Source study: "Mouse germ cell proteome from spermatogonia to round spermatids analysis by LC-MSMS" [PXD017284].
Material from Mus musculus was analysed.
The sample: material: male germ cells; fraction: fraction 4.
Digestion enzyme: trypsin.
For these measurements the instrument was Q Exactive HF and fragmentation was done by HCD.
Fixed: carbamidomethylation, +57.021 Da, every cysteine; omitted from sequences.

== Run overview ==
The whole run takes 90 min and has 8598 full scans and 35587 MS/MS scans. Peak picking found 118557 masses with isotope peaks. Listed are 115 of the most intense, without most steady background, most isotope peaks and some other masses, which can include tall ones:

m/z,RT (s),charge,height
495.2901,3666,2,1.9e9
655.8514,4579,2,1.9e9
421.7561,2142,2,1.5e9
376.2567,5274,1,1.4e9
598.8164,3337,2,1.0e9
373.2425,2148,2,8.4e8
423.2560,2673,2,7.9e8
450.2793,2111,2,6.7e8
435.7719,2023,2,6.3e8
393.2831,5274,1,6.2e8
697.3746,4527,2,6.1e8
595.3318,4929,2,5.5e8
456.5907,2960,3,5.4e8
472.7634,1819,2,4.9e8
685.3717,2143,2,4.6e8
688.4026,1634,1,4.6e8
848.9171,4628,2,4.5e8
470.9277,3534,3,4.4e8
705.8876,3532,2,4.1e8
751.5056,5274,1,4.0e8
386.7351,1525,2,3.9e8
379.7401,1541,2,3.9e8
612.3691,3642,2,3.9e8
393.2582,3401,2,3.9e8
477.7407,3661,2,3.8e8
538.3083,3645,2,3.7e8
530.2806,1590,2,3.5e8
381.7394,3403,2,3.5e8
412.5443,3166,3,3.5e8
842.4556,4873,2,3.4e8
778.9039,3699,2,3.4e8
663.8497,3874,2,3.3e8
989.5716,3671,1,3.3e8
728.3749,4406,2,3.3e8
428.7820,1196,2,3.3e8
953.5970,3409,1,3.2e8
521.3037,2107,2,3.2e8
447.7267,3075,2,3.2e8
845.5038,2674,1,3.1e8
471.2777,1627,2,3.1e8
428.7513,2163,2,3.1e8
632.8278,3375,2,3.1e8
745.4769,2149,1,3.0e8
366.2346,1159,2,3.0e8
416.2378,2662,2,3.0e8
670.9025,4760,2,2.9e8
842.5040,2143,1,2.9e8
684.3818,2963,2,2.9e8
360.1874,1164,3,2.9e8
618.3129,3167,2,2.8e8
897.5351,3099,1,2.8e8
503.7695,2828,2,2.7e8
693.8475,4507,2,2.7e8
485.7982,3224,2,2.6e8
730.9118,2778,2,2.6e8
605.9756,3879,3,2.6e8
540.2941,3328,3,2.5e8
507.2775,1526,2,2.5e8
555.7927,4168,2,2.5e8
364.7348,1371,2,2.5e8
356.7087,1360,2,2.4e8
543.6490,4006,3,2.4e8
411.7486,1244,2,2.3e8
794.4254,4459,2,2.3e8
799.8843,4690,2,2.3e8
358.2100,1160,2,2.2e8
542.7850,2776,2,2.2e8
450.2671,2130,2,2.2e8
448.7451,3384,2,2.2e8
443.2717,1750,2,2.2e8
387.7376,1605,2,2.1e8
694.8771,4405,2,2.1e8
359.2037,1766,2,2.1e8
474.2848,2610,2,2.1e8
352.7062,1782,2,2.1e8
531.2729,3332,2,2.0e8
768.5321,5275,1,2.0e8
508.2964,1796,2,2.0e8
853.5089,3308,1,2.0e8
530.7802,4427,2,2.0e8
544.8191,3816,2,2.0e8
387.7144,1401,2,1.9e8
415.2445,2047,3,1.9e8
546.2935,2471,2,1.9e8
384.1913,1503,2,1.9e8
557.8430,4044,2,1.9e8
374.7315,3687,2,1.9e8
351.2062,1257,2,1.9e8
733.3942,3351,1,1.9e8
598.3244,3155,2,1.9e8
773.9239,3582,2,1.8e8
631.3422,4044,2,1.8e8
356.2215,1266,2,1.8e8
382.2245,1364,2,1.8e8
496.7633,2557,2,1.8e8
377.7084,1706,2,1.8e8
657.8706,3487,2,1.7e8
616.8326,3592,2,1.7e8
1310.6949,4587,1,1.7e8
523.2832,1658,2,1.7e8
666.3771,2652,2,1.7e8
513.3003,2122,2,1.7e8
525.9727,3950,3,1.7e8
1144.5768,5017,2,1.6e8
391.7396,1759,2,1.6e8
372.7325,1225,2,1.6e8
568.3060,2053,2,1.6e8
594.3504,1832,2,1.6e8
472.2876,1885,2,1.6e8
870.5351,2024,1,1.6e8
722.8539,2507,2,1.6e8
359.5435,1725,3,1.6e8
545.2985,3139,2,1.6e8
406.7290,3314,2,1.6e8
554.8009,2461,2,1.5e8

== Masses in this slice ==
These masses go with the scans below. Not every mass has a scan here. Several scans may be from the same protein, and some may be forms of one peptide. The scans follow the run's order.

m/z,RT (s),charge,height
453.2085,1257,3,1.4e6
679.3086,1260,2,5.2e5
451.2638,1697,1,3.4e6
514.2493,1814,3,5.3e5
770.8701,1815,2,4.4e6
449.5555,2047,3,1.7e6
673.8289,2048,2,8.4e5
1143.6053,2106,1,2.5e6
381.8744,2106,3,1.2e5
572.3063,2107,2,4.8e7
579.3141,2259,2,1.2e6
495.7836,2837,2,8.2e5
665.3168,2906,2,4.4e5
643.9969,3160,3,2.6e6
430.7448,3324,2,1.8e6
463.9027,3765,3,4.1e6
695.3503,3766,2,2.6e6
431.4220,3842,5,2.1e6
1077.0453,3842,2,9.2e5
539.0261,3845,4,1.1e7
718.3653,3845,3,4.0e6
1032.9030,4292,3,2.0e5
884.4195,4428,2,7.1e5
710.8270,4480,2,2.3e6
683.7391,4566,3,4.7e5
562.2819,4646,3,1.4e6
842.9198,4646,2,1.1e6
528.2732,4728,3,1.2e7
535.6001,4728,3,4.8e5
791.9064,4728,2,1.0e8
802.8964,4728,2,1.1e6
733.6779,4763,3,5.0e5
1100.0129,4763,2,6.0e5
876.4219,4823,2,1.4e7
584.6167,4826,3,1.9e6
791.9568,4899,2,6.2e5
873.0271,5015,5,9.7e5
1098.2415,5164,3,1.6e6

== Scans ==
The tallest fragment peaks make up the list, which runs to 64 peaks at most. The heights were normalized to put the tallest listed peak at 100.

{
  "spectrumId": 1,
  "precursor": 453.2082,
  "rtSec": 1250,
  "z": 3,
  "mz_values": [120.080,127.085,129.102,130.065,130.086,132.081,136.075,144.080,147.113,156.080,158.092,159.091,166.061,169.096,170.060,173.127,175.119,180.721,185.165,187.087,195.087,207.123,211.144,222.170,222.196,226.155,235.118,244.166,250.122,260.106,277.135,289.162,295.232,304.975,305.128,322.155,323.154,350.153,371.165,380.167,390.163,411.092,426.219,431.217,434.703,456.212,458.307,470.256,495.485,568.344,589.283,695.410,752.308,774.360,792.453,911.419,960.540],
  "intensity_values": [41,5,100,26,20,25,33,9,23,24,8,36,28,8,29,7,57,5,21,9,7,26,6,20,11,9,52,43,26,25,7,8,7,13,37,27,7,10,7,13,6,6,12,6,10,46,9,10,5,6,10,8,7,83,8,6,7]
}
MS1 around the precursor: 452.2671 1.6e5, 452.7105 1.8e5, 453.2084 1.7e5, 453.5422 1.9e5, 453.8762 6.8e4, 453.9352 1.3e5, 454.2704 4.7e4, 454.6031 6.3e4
Labelled peaks: [(136.075, "Y immonium"), (158.092, "y1-NH3"), (159.091, "W immonium"), (175.119, "y1"), (289.162, "y2"), (322.155, "a2"), (350.153, "b2"), (426.219, "y3"), (456.212, "y7(2+)"), (589.283, "y4"), (752.308, "b6-NH3"), (774.360, "y6"), (911.419, "y7")]
Matches: {"WYPHGQYHNR": "very high"}
Source protein: Large ribosomal subunit protein mL42 (Mrpl42, Q9CPV3)

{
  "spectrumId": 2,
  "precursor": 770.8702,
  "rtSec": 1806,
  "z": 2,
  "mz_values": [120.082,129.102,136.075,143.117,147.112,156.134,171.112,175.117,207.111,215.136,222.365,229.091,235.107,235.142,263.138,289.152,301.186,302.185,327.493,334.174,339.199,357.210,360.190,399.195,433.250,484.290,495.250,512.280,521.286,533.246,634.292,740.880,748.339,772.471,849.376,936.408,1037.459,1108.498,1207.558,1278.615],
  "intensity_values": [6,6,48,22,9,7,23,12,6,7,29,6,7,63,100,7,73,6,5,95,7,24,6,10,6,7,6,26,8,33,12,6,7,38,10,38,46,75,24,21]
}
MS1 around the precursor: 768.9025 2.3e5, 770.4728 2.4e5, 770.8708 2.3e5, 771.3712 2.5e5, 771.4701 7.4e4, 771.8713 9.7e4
Labelled peaks: [(136.075, "Y immonium"), (143.117, "AV-CO internal"), (171.112, "AV internal"), (175.117, "y1"), (207.111, "YA-CO internal"), (235.107, "YA internal"), (235.142, "a2"), (263.138, "b2"), (334.174, "b3"), (433.250, "b4"), (533.246, "y4"), (634.292, "y5"), (748.339, "y6"), (849.376, "y7"), (936.408, "y8"), (1037.459, "y9"), (1108.498, "y10"), (1207.558, "y11"), (1278.615, "y12")]
Matches: {"VYAVATSTNTPCTR": "very high"}
Source protein: Cleavage and polyadenylation specificity factor subunit 1 (Cpsf1, Q9EPU4)

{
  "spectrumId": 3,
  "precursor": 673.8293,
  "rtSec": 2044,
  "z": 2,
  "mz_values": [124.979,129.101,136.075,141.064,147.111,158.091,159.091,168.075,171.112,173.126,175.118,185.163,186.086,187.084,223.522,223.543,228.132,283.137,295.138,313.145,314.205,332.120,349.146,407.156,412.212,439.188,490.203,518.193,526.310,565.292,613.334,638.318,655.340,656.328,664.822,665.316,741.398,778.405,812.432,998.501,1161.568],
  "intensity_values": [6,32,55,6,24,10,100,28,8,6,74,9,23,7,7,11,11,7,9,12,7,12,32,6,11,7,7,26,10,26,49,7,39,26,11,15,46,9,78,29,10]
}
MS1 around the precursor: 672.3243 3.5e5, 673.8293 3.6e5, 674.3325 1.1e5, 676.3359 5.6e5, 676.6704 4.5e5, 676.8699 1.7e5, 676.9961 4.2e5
Labelled peaks: [(136.075, "Y immonium"), (158.091, "a2"), (159.091, "W immonium"), (168.075, "b2-H2O"), (175.118, "y1"), (186.086, "b2"), (332.120, "b3-NH3"), (349.146, "b3"), (518.193, "b4-NH3"), (526.310, "y4"), (613.334, "y5"), (664.822, "prec-H2O(2+)"), (665.316, "prec-NH3(2+)"), (741.398, "y6"), (812.432, "y7"), (998.501, "y8"), (1161.568, "y9")]
Matches: {"QGYWAQSHTLR": "very high"}
Source protein: TBC1 domain family member 24 (Tbc1d24, Q3UUG6)

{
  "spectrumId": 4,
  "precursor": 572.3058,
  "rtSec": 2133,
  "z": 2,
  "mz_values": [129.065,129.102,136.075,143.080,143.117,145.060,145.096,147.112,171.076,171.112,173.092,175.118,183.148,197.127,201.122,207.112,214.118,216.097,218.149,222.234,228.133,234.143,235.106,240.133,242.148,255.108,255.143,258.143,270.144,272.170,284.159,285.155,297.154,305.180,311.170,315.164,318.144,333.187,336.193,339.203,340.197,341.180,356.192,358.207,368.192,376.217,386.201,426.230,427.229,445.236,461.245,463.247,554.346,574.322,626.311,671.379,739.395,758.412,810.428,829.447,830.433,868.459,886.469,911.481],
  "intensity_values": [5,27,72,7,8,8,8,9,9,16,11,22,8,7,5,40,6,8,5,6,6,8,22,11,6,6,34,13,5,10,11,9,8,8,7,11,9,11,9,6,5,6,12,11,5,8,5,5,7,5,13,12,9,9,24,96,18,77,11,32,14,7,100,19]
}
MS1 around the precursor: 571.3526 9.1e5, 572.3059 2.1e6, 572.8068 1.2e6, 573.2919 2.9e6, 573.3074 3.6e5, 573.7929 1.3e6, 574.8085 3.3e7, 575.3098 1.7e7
Labelled peaks: [(129.065, "GA internal"), (143.117, "GL-CO internal"), (145.060, "b2"), (171.112, "GL internal"), (175.118, "y1"), (216.097, "QS internal"), (228.133, "GLG internal"), (240.133, "b3-H2O"), (242.148, "LQ internal"), (258.143, "b3"), (297.154, "b4-H2O"), (315.164, "b4"), (333.187, "y3"), (336.193, "y6(2+)"), (339.203, "PLQ internal"), (358.207, "a5"), (368.192, "b5-H2O"), (386.201, "b5"), (426.230, "SPLQ internal"), (461.245, "y4"), (574.322, "y5"), (671.379, "y6"), (758.412, "y7"), (829.447, "y8"), (868.459, "y9-H2O"), (886.469, "y9")]
Matches: {"SGLGASPLQSAR": "very high"}
Source protein: AMP deaminase 2 (Ampd2, Q9DBT5)

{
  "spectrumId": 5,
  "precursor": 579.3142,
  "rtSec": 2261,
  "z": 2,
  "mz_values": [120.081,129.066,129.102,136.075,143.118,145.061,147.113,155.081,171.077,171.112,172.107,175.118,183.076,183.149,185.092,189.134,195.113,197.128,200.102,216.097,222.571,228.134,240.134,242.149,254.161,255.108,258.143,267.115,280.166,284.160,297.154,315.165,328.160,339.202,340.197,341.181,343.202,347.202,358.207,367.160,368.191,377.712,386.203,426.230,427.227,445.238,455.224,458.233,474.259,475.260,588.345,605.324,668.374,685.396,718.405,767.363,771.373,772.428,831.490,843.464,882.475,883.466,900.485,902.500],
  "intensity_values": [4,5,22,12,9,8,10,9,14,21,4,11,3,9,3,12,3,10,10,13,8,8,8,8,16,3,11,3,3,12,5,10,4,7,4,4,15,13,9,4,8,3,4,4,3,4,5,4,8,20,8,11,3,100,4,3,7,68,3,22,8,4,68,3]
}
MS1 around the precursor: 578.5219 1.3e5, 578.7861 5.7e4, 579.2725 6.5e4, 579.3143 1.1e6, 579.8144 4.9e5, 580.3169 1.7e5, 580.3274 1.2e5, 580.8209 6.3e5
Against scan 4, the neutral mass is about 14.02 Da heavier. The peaks in common include that scan's b2, b3, b4 and b5. Moved by the same mass: that scan's y1 to 189.134, y3 to 347.202, y4 to 475.260, y5 to 588.345, y6 to 685.396.
Labelled peaks: [(129.066, "GA internal"), (143.118, "GL-CO internal"), (145.061, "b2"), (171.112, "GL internal"), (172.107, "y1-NH3"), (185.092, "SP internal"), (189.134, "y1"), (216.097, "QS internal"), (228.134, "GLG internal"), (240.134, "b3-H2O"), (242.149, "LQ internal"), (258.143, "b3"), (297.154, "b4-H2O"), (315.165, "b4"), (339.202, "PLQ internal"), (343.202, "y6(2+)"), (347.202, "y3"), (358.207, "a5"), (368.191, "b5-H2O"), (377.712, "y7-H2O(2+)"), (386.203, "b5"), (426.230, "SPLQ internal"), (455.224, "b6-H2O"), (458.233, "y4-NH3"), (475.260, "y4"), (588.345, "y5"), (668.374, "y6-NH3"), (685.396, "y6"), (772.428, "y7"), (843.464, "y8"), (882.475, "y9-H2O"), (883.466, "y9-NH3"), (900.485, "y9")]
Matches: {"SGLGASPLQSAR(me)": "high"}
Source protein: AMP deaminase 2 (Ampd2, Q9DBT5)

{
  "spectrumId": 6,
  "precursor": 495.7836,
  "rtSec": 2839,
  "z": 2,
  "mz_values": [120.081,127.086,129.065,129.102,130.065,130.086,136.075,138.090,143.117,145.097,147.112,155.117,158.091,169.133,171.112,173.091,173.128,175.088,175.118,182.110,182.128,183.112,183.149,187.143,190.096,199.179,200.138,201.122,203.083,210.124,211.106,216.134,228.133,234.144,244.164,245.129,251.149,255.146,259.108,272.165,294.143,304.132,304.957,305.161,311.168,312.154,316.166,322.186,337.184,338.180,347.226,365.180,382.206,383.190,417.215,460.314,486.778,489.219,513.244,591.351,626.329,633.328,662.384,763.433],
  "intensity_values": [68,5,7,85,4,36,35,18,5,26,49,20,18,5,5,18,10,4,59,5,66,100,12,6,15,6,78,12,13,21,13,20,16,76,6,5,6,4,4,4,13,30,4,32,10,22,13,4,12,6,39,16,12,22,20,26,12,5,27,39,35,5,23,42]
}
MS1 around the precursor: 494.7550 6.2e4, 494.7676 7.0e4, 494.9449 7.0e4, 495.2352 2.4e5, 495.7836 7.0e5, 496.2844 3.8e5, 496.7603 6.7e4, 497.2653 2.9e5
Labelled peaks: [(129.102, "y1-H2O"), (130.086, "y1-NH3"), (145.097, "TA-CO internal"), (147.112, "y1"), (173.091, "TA internal"), (173.128, "VT-CO internal"), (175.088, "AM-CO internal"), (183.112, "VT-H2O internal"), (200.138, "a2"), (201.122, "VT internal"), (203.083, "AM internal"), (210.124, "b2-H2O"), (211.106, "b2-NH3"), (216.134, "y2-H2O"), (228.133, "b2"), (234.144, "y2"), (245.129, "ML internal"), (304.132, "TAM internal"), (311.168, "b3-H2O"), (312.154, "b3-NH3"), (316.166, "AML internal"), (347.226, "y3"), (382.206, "b4-H2O"), (383.190, "b4-NH3"), (417.215, "TAML internal"), (460.314, "y4"), (486.778, "prec-H2O(2+)"), (513.244, "b5-H2O"), (591.351, "y5"), (626.329, "b6-H2O"), (662.384, "y6"), (763.433, "y7")]
Matches: {"QVTAMLLSK": "very high"}
Source protein: Heat shock 70 kDa protein 4 (Hspa4, Q61316)

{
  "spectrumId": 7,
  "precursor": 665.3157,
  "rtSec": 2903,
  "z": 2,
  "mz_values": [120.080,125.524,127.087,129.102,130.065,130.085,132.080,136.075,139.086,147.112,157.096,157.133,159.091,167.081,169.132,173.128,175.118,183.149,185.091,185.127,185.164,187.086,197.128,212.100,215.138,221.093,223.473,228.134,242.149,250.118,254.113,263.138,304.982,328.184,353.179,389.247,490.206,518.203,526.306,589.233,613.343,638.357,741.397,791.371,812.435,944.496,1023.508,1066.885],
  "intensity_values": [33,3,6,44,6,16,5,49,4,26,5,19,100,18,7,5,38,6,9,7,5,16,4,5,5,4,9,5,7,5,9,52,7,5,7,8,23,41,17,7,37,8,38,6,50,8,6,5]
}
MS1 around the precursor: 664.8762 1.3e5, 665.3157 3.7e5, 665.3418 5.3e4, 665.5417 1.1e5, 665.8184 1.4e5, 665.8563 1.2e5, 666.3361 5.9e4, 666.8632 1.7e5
Compared with scan 3, this peptide measures about 17.03 Da lighter. Shared peaks include that scan's y1, y4, y5, y6 and y7.
Labelled peaks: [(136.075, "Y immonium"), (159.091, "W immonium"), (175.118, "y1"), (197.128, "TL-H2O internal"), (215.138, "TL internal"), (221.093, "GY internal"), (389.247, "y3"), (490.206, "a4"), (518.203, "b4"), (526.306, "y4"), (589.233, "b5"), (613.343, "y5"), (741.397, "y6"), (812.435, "y7")]
Matches: {"(pyro)-QGYWAQSHTLR": "very high"}
Source protein: TBC1 domain family member 24 (Tbc1d24, Q3UUG6)

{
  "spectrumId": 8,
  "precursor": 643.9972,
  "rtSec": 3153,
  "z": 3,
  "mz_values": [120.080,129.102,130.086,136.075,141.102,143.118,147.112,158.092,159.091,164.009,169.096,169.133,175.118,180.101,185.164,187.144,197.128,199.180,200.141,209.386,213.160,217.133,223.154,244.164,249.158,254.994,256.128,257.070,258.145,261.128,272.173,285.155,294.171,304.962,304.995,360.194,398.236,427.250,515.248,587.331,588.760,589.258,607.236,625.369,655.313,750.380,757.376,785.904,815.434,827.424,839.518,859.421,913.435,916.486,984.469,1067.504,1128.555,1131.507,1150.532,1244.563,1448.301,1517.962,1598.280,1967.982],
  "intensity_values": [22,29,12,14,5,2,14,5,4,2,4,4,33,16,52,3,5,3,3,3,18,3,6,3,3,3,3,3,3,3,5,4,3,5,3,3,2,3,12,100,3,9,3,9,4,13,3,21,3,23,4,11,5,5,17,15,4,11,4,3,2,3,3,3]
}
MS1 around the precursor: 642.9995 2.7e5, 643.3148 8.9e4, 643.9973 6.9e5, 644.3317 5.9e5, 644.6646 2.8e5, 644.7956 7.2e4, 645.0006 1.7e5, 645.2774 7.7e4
Labelled peaks: [(141.102, "PA-CO internal"), (158.092, "y1-NH3"), (169.096, "PA internal"), (175.118, "y1"), (185.164, "a2"), (213.160, "b2"), (261.128, "LM(ox) internal"), (294.171, "y5(2+)"), (360.194, "b3"), (587.331, "y5"), (750.380, "y13(2+)"), (785.904, "y14(2+)"), (815.434, "y7"), (827.424, "y15-CH4SO(2+)"), (859.421, "y15(2+)"), (916.486, "y8"), (1128.555, "y10")]
Matches: {"VLM(ox)ATNRPDTLDPALMR": "very high"}
Source protein: 26S proteasome regulatory subunit 7 (Psmc2, P46471)

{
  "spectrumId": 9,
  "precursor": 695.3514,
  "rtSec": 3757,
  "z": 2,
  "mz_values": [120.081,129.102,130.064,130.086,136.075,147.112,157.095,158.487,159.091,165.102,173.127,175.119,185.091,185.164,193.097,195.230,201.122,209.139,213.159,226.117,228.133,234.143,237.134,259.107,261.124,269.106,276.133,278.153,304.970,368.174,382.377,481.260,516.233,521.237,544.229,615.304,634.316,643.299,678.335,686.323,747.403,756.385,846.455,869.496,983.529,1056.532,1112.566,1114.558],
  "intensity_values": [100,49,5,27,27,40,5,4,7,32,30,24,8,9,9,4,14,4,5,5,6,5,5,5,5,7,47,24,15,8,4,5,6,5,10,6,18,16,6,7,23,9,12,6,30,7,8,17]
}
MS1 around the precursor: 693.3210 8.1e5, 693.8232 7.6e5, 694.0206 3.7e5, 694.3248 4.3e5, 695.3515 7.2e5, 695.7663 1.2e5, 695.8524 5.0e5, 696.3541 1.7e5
Labelled peaks: [(120.081, "F immonium"), (129.102, "y1-H2O"), (130.086, "y1-NH3"), (147.112, "y1"), (185.164, "VL-CO internal"), (209.139, "HV-CO internal"), (213.159, "VL internal"), (228.133, "LN internal"), (237.134, "HV internal"), (259.107, "b2-NH3"), (261.124, "y2-NH3"), (269.106, "MH internal"), (276.133, "b2"), (278.153, "y2"), (368.174, "MHV internal"), (481.260, "MHVL internal"), (521.237, "y4"), (544.229, "b4"), (615.304, "a5"), (634.316, "y5"), (643.299, "b5"), (747.403, "y6"), (756.385, "b6"), (1112.566, "b9"), (1114.558, "y9")]
Matches: {"FQMHVLLNEMK": "very high"}
Source protein: AMP deaminase 2 (Ampd2, Q9DBT5)

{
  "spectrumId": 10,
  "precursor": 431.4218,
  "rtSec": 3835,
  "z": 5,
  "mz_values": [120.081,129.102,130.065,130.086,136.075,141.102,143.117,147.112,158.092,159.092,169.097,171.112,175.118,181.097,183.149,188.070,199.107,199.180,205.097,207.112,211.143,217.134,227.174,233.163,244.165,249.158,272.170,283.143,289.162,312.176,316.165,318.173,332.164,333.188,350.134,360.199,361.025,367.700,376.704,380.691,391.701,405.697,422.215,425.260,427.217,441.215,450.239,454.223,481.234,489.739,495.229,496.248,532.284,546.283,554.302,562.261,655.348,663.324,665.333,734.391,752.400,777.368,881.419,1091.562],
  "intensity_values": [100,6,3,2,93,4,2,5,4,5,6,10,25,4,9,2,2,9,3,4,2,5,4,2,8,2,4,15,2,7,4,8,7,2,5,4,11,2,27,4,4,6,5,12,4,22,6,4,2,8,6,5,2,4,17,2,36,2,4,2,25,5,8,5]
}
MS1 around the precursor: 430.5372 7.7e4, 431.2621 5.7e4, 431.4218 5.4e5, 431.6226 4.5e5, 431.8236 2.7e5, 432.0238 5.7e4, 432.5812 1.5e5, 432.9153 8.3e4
Labelled peaks: [(120.081, "F immonium"), (136.075, "Y immonium"), (141.102, "PA-CO internal"), (158.092, "y1-NH3"), (169.097, "PA internal"), (171.112, "PT-CO internal"), (175.118, "y1"), (181.097, "PT-H2O internal"), (183.149, "PL-CO internal"), (199.107, "PT internal"), (211.143, "PL internal"), (312.176, "y2"), (316.165, "PAF internal"), (332.164, "b6(2+)"), (367.700, "y6-H2O(2+)"), (376.704, "y6(2+)"), (405.697, "b7(2+)"), (425.260, "y3"), (441.215, "b8(2+)"), (450.239, "y7(2+)"), (481.234, "b9-NH3(2+)"), (489.739, "b9(2+)"), (495.229, "b4"), (546.283, "b10(2+)"), (554.302, "y4"), (655.348, "y5"), (663.324, "b6"), (734.391, "y6-H2O"), (752.400, "y6"), (881.419, "b8"), (1091.562, "b10")]
Matches: {"NKDHPAFAPLYFPTELHR": "very high"}
Source protein: Heme oxygenase 2 (Hmox2, O70252)

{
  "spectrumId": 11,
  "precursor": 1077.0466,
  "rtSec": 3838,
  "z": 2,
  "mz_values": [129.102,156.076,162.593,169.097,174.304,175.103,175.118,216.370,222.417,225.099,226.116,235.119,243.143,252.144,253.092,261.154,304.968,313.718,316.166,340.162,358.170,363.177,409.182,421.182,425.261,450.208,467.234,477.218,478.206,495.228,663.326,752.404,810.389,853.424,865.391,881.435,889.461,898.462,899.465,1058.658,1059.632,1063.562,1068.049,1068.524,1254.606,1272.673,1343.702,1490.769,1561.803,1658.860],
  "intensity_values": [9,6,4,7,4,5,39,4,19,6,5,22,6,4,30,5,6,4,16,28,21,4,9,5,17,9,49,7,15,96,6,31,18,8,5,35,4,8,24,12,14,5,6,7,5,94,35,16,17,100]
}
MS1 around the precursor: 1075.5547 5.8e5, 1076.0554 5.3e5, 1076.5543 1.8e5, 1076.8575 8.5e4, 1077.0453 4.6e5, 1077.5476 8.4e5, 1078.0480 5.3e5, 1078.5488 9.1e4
The same neutral mass as scan 10, at another charge and at about the same time. Recurring here: scan 10's b4, b6, b8, y1, y3 and y6.
Labelled peaks: [(169.097, "PA internal"), (175.118, "y1"), (226.116, "b2-NH3"), (235.119, "HP internal"), (243.143, "b2"), (253.092, "DH internal"), (316.166, "PAF internal"), (340.162, "b3-H2O"), (358.170, "b3"), (421.182, "DHPA internal"), (425.261, "y3"), (467.234, "a4"), (477.218, "b4-H2O"), (478.206, "b4-NH3"), (495.228, "b4"), (663.326, "b6"), (752.404, "y6"), (810.389, "b7"), (853.424, "a8"), (881.435, "b8"), (889.461, "y15-H2O(2+)"), (898.462, "y15(2+)"), (899.465, "y7"), (1068.049, "prec-H2O(2+)"), (1068.524, "prec-NH3(2+)"), (1254.606, "b11"), (1272.673, "y10"), (1343.702, "y11"), (1490.769, "y12"), (1561.803, "y13"), (1658.860, "y14")]
Matches: {"NKDHPAFAPLYFPTELHR": "very high"}
Source protein: Heme oxygenase 2 (Hmox2, O70252)

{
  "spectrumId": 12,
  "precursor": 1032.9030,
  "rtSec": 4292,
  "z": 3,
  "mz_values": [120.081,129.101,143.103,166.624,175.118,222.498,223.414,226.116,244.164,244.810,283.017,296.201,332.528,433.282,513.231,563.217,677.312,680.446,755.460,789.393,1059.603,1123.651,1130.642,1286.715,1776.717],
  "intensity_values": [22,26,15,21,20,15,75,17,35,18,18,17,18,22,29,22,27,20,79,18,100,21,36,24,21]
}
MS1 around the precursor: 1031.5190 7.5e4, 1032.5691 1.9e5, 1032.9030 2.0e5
Labelled peaks: [(129.101, "y1-H2O"), (226.116, "PGA internal"), (755.460, "b7"), (1059.603, "y11"), (1123.651, "b11"), (1130.642, "y12"), (1286.715, "y14")]
Matches: {"KTVLEALPVATPGASAETAGVAPTASTAVATIK via the M+3 peak": "low"}
Source protein: Glutamine and serine-rich protein 1 (Qser1, A0A338P6K9), if the peptide is right

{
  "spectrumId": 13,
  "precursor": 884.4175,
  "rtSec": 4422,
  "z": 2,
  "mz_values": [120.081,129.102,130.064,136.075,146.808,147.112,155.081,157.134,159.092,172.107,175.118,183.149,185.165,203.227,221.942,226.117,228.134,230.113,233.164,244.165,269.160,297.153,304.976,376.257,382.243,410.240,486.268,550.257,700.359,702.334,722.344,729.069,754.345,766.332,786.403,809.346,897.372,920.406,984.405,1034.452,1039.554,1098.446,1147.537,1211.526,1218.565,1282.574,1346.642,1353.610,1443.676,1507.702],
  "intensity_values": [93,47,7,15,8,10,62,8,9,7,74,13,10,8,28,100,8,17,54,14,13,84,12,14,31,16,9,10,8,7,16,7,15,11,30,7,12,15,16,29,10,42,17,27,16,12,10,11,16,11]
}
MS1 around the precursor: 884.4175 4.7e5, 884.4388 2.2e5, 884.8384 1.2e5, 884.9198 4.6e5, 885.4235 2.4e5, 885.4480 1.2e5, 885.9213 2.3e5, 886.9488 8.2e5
Labelled peaks: [(120.081, "F immonium"), (175.118, "y1"), (226.117, "PGA internal"), (233.164, "a2"), (297.153, "PGAA internal"), (486.268, "b5"), (550.257, "y4"), (702.334, "y6-CH4SO"), (722.344, "y14-CH4SO(2+)"), (754.345, "y14(2+)"), (766.332, "y6"), (897.372, "y7"), (920.406, "y8-CH4SO"), (984.405, "y8"), (1034.452, "y9-CH4SO"), (1098.446, "y9"), (1147.537, "y10-CH4SO"), (1211.526, "y10"), (1218.565, "b12"), (1282.574, "y11"), (1353.610, "y12"), (1443.676, "y14-CH4SO"), (1507.702, "y14")]
Matches: {"FIPGAALNSMTDM(ox)LDR": "very high"}
Source protein: Isoleucine--tRNA ligase, mitochondrial (Iars2, Q8BIJ6)

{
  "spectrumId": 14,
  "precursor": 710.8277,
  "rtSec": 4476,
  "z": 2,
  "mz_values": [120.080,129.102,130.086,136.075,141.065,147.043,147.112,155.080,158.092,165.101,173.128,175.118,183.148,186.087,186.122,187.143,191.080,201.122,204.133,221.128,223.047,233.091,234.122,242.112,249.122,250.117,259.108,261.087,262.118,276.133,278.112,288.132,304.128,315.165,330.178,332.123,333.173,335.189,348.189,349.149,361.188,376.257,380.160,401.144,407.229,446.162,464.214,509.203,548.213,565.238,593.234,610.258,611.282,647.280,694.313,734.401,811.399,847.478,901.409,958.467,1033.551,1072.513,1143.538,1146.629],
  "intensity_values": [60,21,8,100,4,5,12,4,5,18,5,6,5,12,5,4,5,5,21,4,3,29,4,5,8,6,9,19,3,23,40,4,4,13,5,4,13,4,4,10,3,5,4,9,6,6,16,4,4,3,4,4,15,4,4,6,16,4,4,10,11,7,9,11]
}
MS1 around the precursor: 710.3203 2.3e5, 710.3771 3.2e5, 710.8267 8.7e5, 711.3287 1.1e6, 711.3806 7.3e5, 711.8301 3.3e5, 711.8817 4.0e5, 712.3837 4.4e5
Labelled peaks: [(120.080, "F immonium"), (129.102, "y1-H2O"), (130.086, "y1-NH3"), (136.075, "Y immonium"), (147.112, "y1"), (158.092, "NA-CO internal"), (173.128, "VT-CO internal"), (186.087, "NA internal"), (186.122, "y2-H2O"), (201.122, "VT internal"), (204.133, "y2"), (221.128, "TF-CO internal"), (234.122, "NF-CO internal"), (249.122, "TF internal"), (250.117, "a2"), (261.087, "b2-NH3"), (262.118, "NF internal"), (278.112, "b2"), (315.165, "y3-H2O"), (330.178, "FVT-H2O internal"), (332.123, "b3-NH3"), (333.173, "y3"), (348.189, "FVT internal"), (349.149, "b3"), (361.188, "NFV internal"), (380.160, "TFM internal"), (446.162, "b4-NH3"), (464.214, "y4"), (509.203, "TFME internal"), (593.234, "b5-NH3"), (610.258, "b5"), (611.282, "y5"), (694.313, "y6-H2O"), (811.399, "y7"), (958.467, "y8"), (1072.513, "y9"), (1143.538, "y10")]
Matches: {"YNANFVTFMEGK": "very high"}
Source protein: Lysine-specific demethylase 2A (Kdm2a, P59997)

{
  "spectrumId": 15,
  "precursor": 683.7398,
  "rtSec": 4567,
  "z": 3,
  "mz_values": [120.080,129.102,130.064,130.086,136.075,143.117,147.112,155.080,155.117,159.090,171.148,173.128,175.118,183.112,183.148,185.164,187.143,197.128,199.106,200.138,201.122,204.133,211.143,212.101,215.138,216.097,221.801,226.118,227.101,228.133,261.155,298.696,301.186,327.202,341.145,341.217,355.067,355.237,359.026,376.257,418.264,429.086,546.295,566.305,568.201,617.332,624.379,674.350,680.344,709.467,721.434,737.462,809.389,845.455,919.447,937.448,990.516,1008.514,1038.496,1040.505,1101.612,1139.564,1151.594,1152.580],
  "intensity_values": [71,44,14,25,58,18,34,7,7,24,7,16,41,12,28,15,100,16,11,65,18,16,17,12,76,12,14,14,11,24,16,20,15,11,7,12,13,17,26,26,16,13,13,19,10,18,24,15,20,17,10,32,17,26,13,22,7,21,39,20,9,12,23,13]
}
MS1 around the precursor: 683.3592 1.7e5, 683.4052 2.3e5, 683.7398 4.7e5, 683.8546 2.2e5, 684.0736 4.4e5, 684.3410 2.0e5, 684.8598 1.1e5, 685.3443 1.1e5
Labelled peaks: [(129.102, "y1-H2O"), (130.086, "y1-NH3"), (147.112, "y1"), (201.122, "y4-NH3(2+)"), (204.133, "y2"), (418.264, "y4"), (624.379, "b5"), (709.467, "a6"), (737.462, "b6"), (1101.612, "y10")]
Matches: {"RKPEIIPLNEDVLLTLGK via the M+1 peak": "moderate"}
Source protein: Centromere protein K (Cenpk, Q9ESN5), if the peptide is right

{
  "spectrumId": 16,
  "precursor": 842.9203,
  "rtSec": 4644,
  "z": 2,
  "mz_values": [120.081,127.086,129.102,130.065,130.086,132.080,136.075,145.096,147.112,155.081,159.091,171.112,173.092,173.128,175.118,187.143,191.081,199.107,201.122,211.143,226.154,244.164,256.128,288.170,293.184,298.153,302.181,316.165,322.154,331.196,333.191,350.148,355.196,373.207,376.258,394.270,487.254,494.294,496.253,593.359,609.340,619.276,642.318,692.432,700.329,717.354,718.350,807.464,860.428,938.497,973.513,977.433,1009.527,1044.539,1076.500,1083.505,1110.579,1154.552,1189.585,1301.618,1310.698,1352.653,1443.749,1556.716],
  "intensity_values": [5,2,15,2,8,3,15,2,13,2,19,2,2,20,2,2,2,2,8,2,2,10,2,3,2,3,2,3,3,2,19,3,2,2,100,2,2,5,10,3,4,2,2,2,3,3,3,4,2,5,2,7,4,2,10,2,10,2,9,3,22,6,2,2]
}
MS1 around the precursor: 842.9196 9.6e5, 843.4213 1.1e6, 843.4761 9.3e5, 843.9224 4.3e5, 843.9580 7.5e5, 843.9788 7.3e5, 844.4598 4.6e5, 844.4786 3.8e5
Labelled peaks: [(120.081, "F immonium"), (129.102, "y1-H2O"), (130.086, "y1-NH3"), (136.075, "Y immonium"), (147.112, "y1"), (159.091, "W immonium"), (256.128, "GPT internal"), (316.165, "y2-NH3"), (333.191, "y2"), (496.253, "y3"), (609.340, "y4"), (700.329, "b7-NH3"), (717.354, "b7"), (977.433, "b9"), (1076.500, "b10"), (1083.505, "y8"), (1154.552, "y9"), (1189.585, "b11"), (1301.618, "y10"), (1352.653, "b12")]
Matches: {"KGPTFADMEVLYWK": "very high"}
Source protein: Condensin-2 complex subunit H2 (Ncaph2, Q8BSP2)

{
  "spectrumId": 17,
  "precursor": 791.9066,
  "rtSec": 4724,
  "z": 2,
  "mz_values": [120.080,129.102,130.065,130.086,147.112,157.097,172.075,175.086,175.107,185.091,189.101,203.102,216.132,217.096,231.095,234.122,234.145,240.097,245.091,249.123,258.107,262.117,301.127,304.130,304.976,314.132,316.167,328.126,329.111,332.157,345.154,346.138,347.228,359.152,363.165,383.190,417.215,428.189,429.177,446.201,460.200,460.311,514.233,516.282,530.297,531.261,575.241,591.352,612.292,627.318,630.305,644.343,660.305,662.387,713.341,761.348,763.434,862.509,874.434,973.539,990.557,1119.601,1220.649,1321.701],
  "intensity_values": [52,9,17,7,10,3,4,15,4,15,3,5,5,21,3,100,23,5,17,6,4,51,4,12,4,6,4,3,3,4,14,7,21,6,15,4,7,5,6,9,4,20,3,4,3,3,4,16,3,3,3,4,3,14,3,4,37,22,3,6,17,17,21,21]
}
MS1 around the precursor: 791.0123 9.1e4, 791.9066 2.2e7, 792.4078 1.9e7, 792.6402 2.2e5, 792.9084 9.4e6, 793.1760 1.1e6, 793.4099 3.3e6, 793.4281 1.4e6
Against scan 6, this peptide measures about 592.25 Da heavier. The peaks in common include scan 6's y1, y2, y3, y4, y5, y6 and y7.
Labelled peaks: [(120.080, "F immonium"), (129.102, "y1-H2O"), (130.086, "y1-NH3"), (147.112, "y1"), (175.107, "TT-CO internal"), (185.091, "TT-H2O internal"), (203.102, "TT internal"), (216.132, "y2-H2O"), (231.095, "TE internal"), (234.122, "a2"), (234.145, "y2"), (240.097, "EQ-H2O internal"), (245.091, "b2-NH3"), (249.123, "FT internal"), (258.107, "EQ internal"), (262.117, "b2"), (304.130, "TAM internal"), (316.167, "AML internal"), (345.154, "b3-H2O"), (346.138, "b3-NH3"), (347.228, "y3"), (359.152, "TEQ internal"), (363.165, "b3"), (417.215, "TAML internal"), (446.201, "b4-H2O"), (460.200, "TTEQ internal"), (460.311, "y4"), (575.241, "b5-H2O"), (591.352, "y5"), (662.387, "y6"), (763.434, "y7"), (862.509, "y8"), (973.539, "y9-NH3"), (990.557, "y9"), (1119.601, "y10"), (1220.649, "y11"), (1321.701, "y12")]
Matches: {"NFTTEQVTAMLLSK": "very high"}
Source protein: Heat shock 70 kDa protein 4 (Hspa4, Q61316)

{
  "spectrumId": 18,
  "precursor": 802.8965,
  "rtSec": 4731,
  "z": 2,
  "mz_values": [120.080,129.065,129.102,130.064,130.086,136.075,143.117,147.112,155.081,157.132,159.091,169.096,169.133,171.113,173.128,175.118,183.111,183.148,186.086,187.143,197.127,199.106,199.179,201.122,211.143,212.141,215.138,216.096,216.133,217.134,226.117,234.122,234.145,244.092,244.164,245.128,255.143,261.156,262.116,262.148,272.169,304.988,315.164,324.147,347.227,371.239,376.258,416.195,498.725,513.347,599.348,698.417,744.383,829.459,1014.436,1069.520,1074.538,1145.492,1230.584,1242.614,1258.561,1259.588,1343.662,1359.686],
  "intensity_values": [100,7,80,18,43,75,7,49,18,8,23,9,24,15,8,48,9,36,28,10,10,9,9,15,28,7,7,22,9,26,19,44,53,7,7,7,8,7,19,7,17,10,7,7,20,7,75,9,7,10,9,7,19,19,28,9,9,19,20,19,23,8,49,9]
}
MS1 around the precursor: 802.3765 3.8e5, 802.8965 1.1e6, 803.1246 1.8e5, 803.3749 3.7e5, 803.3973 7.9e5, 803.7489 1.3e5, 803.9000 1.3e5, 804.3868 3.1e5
Compared with scan 17, this peptide measures about 21.98 Da heavier. Shared peaks include scan 17's b2, y1, y2 and y3. Shifted by that mass: scan 17's y11 to 1242.614, y12 to 1343.662.
Labelled peaks: [(120.080, "F immonium"), (129.102, "y1-H2O"), (130.086, "y1-NH3"), (147.112, "y1"), (216.133, "y2-H2O"), (234.122, "a2"), (234.145, "y2"), (262.116, "b2"), (347.227, "y3"), (1014.436, "b9"), (1145.492, "b10"), (1242.614, "y11"), (1258.561, "b11"), (1343.662, "y12")]
Matches: {"NFTTEQVTAMLLSK with a sodium ion in place of a proton (+21.982 Da) (unlocalised)": "high"}
Source protein: Heat shock 70 kDa protein 4 (Hspa4, Q61316)

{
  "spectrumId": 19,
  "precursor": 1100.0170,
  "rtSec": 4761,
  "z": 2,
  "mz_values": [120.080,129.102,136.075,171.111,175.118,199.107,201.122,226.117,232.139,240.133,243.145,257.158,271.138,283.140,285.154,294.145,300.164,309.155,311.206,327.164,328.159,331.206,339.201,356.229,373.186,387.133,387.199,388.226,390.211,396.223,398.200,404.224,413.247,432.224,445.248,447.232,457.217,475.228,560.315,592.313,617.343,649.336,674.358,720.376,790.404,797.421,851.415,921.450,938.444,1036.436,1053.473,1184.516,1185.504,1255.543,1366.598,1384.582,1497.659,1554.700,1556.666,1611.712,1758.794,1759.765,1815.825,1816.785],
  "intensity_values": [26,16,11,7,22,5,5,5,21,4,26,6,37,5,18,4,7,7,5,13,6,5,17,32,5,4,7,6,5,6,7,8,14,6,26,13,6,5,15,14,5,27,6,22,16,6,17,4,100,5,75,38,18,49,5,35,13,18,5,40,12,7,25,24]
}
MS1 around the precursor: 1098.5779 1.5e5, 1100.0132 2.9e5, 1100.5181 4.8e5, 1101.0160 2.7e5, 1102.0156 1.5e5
Labelled peaks: [(120.080, "F immonium"), (171.111, "b2"), (175.118, "y1"), (232.139, "y2"), (257.158, "a4"), (271.138, "GGGV internal"), (285.154, "b4"), (331.206, "y3"), (388.226, "y4"), (445.248, "y5"), (592.313, "y6"), (649.336, "y7"), (720.376, "y8"), (797.421, "b10-H2O"), (851.415, "y9"), (938.444, "y10"), (1036.436, "y11-NH3"), (1053.473, "y11"), (1184.516, "y12"), (1255.543, "y13"), (1366.598, "y14-H2O"), (1384.582, "y14"), (1497.659, "y15"), (1554.700, "y16"), (1611.712, "y17"), (1758.794, "y18"), (1815.825, "y19")]
Matches: {"IGGGVGFGGLEAMN(deam)SMAGFGGVGR": "very high"}
Source protein: Myelin expression factor 2 (Myef2, Q8C854)

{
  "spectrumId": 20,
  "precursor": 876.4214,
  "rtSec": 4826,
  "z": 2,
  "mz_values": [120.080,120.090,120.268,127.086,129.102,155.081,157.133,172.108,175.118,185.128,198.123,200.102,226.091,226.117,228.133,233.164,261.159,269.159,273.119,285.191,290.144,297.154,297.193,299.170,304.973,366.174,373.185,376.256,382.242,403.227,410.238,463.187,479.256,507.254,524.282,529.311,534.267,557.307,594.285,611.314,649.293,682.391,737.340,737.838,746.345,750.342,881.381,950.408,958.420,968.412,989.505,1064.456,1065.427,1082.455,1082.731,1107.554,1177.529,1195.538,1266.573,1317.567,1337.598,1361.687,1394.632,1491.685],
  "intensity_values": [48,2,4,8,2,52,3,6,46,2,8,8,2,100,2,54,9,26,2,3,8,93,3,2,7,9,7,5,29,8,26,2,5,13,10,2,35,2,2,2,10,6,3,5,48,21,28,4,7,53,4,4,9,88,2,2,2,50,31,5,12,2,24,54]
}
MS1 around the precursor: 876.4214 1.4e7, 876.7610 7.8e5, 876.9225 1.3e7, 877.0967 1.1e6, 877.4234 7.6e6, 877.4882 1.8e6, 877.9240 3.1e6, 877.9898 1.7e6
Against scan 13, this peptide measures about 15.99 Da lighter. Recurring here: scan 13's y1. Moved by the same mass: that scan's y4 to 534.267, y6 to 750.342, y7 to 881.381, y8 to 968.412, y9 to 1082.455.
Labelled peaks: [(120.080, "F immonium"), (127.086, "PG-CO internal"), (155.081, "PG internal"), (157.133, "AL-CO internal"), (175.118, "y1"), (185.128, "AL internal"), (200.102, "GAA internal"), (226.117, "PGA internal"), (228.133, "LN internal"), (233.164, "a2"), (261.159, "b2"), (273.119, "y2-NH3"), (290.144, "y2"), (297.154, "PGAA internal"), (299.170, "ALN internal"), (403.227, "y3"), (410.238, "PGAAL internal"), (524.282, "PGAALN internal"), (529.311, "a6"), (534.267, "y4"), (557.307, "b6"), (649.293, "y5"), (737.340, "y14-H2O(2+)"), (737.838, "y14-NH3(2+)"), (746.345, "y14(2+)"), (750.342, "y6"), (881.381, "y7"), (950.408, "y8-H2O"), (968.412, "y8"), (1065.427, "y9-NH3"), (1082.455, "y9"), (1177.529, "y10-H2O"), (1195.538, "y10"), (1266.573, "y11"), (1394.632, "y13"), (1491.685, "y14")]
Matches: {"FIPGAALNSMTDMLDR": "very high"}
Source protein: Isoleucine--tRNA ligase, mitochondrial (Iars2, Q8BIJ6)

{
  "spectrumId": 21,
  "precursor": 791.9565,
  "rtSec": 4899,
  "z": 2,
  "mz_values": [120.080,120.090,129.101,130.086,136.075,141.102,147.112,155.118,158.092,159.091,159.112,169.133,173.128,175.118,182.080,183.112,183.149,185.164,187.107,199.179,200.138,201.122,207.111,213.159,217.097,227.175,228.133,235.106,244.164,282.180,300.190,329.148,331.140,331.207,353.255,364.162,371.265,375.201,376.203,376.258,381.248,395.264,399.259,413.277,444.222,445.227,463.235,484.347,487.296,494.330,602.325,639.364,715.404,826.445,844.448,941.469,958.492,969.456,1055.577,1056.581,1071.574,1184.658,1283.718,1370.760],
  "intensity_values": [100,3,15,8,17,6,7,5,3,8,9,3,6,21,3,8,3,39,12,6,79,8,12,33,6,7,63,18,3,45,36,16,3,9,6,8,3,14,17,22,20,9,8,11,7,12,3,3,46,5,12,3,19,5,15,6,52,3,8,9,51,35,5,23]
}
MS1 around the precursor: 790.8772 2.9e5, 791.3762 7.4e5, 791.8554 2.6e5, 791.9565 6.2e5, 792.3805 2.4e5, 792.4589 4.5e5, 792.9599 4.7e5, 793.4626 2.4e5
Labelled peaks: [(158.092, "y1-NH3"), (159.112, "SV-CO internal"), (173.128, "LS-CO internal"), (175.118, "y1"), (183.112, "LS-H2O internal"), (185.164, "a2"), (187.107, "SV internal"), (199.179, "LL-CO internal"), (200.138, "LN-CO internal"), (201.122, "LS internal"), (213.159, "b2"), (227.175, "LL internal"), (228.133, "LN internal"), (282.180, "b3-H2O"), (300.190, "b3"), (331.207, "y3"), (371.265, "a4"), (381.248, "b4-H2O"), (399.259, "b4"), (413.277, "LSVL internal"), (487.296, "y5"), (494.330, "b5-H2O"), (602.325, "y6"), (715.404, "y7"), (826.445, "y8-H2O"), (844.448, "y8"), (941.469, "y9-NH3"), (958.492, "y9"), (1071.574, "y10"), (1184.658, "y11"), (1283.718, "y12"), (1370.760, "y13")]
Matches: {"VLSVLLNELDGVGVR": "very high"}
Source protein: ATPase family gene 2 protein homolog B (Afg2b, A0A7N9VSG0)

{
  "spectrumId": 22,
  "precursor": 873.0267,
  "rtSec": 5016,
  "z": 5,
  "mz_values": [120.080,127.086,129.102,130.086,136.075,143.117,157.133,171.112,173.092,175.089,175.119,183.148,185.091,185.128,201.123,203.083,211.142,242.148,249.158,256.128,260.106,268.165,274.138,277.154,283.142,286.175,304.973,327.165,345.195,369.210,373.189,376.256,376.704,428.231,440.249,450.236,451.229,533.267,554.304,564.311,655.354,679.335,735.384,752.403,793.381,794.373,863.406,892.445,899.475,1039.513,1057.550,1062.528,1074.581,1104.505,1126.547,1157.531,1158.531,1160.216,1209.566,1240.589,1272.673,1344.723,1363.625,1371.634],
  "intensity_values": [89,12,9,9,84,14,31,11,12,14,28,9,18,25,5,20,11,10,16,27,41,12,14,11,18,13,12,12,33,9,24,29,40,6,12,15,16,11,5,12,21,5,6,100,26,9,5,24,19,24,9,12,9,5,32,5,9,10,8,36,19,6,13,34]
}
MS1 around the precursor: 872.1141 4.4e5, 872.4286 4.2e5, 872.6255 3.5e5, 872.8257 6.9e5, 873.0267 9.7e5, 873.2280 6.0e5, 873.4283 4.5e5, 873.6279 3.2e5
Labelled peaks: [(120.080, "F immonium"), (136.075, "Y immonium"), (157.133, "a2"), (173.092, "AT internal"), (175.119, "y1"), (183.148, "PL-CO internal"), (185.128, "b2"), (211.142, "PL internal"), (249.158, "LY-CO internal"), (256.128, "ATT-H2O internal"), (268.165, "b3-H2O"), (274.138, "ATT internal"), (277.154, "LY internal"), (286.175, "b3"), (369.210, "b4-H2O"), (376.704, "y6(2+)"), (440.249, "b5-H2O"), (450.236, "y7(2+)"), (554.304, "y4"), (655.354, "y5"), (735.384, "y6-NH3"), (752.403, "y6"), (899.475, "y7"), (1062.528, "y8"), (1272.673, "y10")]
Matches: {"LATTALYFTYSALEEEMDRNKDHPAFAPLYFPTELHR via the M+3 peak": "high"}
Source protein: Heme oxygenase 2 (Hmox2, O70252)

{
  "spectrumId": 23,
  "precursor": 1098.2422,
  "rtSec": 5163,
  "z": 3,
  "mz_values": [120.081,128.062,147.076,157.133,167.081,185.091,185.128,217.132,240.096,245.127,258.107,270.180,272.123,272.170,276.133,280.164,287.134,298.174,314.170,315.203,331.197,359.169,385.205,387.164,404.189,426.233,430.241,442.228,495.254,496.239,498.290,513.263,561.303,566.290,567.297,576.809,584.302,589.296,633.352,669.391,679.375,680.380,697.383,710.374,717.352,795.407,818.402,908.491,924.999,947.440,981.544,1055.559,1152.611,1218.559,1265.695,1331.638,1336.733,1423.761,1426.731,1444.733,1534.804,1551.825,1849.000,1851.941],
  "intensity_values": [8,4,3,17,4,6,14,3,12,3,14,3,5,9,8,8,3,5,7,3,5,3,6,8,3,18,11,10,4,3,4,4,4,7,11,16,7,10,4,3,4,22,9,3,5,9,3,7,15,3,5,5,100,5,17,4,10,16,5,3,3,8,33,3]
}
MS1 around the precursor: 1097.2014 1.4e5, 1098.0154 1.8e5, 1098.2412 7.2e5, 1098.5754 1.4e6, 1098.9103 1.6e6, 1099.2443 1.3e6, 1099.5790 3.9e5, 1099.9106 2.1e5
Labelled peaks: [(120.081, "F immonium"), (157.133, "a2"), (167.081, "PS-H2O internal"), (185.091, "PS internal"), (185.128, "b2"), (217.132, "PF-CO internal"), (240.096, "EQ-H2O internal"), (245.127, "PF internal"), (258.107, "EQ internal"), (270.180, "GVL internal"), (272.123, "N(deam)GV internal"), (272.170, "y2"), (276.133, "QF internal"), (280.164, "LPS-H2O internal"), (287.134, "QSA internal"), (298.174, "LPS internal"), (314.170, "b3"), (385.205, "N(deam)GVL internal"), (404.189, "QFQ internal"), (426.233, "PSLQ internal"), (430.241, "y4"), (442.228, "b4"), (513.263, "PSLQS internal"), (561.303, "a5"), (567.297, "y5"), (576.809, "y10(2+)"), (584.302, "PSLQSA internal"), (589.296, "b5"), (633.352, "y11(2+)"), (680.380, "y6"), (717.352, "b6"), (795.407, "y7"), (818.402, "b7"), (908.491, "y8"), (924.999, "y17(2+)"), (947.440, "b8"), (981.544, "y18(2+)"), (1055.559, "y9"), (1152.611, "y10"), (1218.559, "b11"), (1265.695, "y11"), (1331.638, "b12"), (1336.733, "y12"), (1423.761, "y13"), (1444.733, "b13"), (1534.804, "y14-NH3"), (1551.825, "y14"), (1849.000, "y17"), (1851.941, "b17-H2O")]
Matches: {"AIEQFQTEN(deam)GVLLPSLQSALPFLDLHGTPR": "high"}
Source protein: Negative elongation factor B (Nelfb, Q8C4Y3)

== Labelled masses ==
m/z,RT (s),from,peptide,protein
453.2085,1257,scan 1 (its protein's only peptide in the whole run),WYPHGQYHNR,Mrpl42 (rests on one peptide)
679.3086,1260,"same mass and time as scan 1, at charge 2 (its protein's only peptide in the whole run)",WYPHGQYHNR,Mrpl42 (rests on one peptide)
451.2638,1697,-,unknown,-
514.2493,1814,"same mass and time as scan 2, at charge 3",VYAVATSTNTPCTR,Cpsf1
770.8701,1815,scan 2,VYAVATSTNTPCTR,Cpsf1
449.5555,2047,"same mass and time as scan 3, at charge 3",QGYWAQSHTLR,Tbc1d24
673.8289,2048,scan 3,QGYWAQSHTLR,Tbc1d24
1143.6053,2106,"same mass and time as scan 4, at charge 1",SGLGASPLQSAR,Ampd2
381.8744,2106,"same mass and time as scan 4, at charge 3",SGLGASPLQSAR,Ampd2
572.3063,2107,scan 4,SGLGASPLQSAR,Ampd2
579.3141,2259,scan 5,SGLGASPLQSAR(me),Ampd2
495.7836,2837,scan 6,QVTAMLLSK,Hspa4
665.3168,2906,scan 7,(pyro)-QGYWAQSHTLR,Tbc1d24
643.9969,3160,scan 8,VLM(ox)ATNRPDTLDPALMR,Psmc2
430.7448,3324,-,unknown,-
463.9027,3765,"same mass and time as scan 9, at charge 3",FQMHVLLNEMK,Ampd2
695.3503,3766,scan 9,FQMHVLLNEMK,Ampd2
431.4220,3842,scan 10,NKDHPAFAPLYFPTELHR,Hmox2
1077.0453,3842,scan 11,NKDHPAFAPLYFPTELHR,Hmox2
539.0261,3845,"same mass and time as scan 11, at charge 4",NKDHPAFAPLYFPTELHR,Hmox2
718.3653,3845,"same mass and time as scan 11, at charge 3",NKDHPAFAPLYFPTELHR,Hmox2
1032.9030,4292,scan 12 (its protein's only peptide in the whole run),KTVLEALPVATPGASAETAGVAPTASTAVATIK via the M+3 peak (uncertain),"Qser1, if the peptide is right (rests on one peptide)"
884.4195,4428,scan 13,FIPGAALNSMTDM(ox)LDR,Iars2
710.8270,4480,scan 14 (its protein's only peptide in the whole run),YNANFVTFMEGK,Kdm2a (rests on one peptide)
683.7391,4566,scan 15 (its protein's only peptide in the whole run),RKPEIIPLNEDVLLTLGK via the M+1 peak (uncertain),"Cenpk, if the peptide is right (rests on one peptide)"
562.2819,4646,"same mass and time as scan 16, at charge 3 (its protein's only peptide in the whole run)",KGPTFADMEVLYWK,Ncaph2 (rests on one peptide)
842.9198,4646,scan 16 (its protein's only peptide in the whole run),KGPTFADMEVLYWK,Ncaph2 (rests on one peptide)
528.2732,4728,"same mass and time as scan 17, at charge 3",NFTTEQVTAMLLSK,Hspa4
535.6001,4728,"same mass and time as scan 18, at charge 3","NFTTEQVTAMLLSK plus a sodium ion in place of a proton (+21.982 Da), site not determined",Hspa4
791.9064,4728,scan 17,NFTTEQVTAMLLSK,Hspa4
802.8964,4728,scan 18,"NFTTEQVTAMLLSK and a sodium ion in place of a proton (+21.982 Da), position not fixed by the fragments",Hspa4
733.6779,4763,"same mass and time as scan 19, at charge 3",IGGGVGFGGLEAMN(deam)SMAGFGGVGR,Myef2
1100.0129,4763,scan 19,IGGGVGFGGLEAMN(deam)SMAGFGGVGR,Myef2
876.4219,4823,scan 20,FIPGAALNSMTDMLDR,Iars2
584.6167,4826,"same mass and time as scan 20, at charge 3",FIPGAALNSMTDMLDR,Iars2
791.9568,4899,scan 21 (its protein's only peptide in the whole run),VLSVLLNELDGVGVR,Afg2b (rests on one peptide)
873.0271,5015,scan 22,LATTALYFTYSALEEEMDRNKDHPAFAPLYFPTELHR via the M+3 peak,Hmox2
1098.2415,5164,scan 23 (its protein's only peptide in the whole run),AIEQFQTEN(deam)GVLLPSLQSALPFLDLHGTPR,Nelfb (rests on one peptide)

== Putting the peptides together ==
- Scans 4, 5 and 9: 2 peptides of AMP deaminase 2 (Ampd2, Q9DBT5). These scans cover residues 33-44 and 332-342 of its 824 residues.
- Scans 6, 17 and 18: 2 peptides of Heat shock 70 kDa protein 4 (Hspa4, Q61316). These scans cover residues 111-124 of its 841 residues.
- Scans 10, 11 and 22: 2 peptides of Heme oxygenase 2 (Hmox2, O70252). These scans cover residues 68-104 of its 315 residues.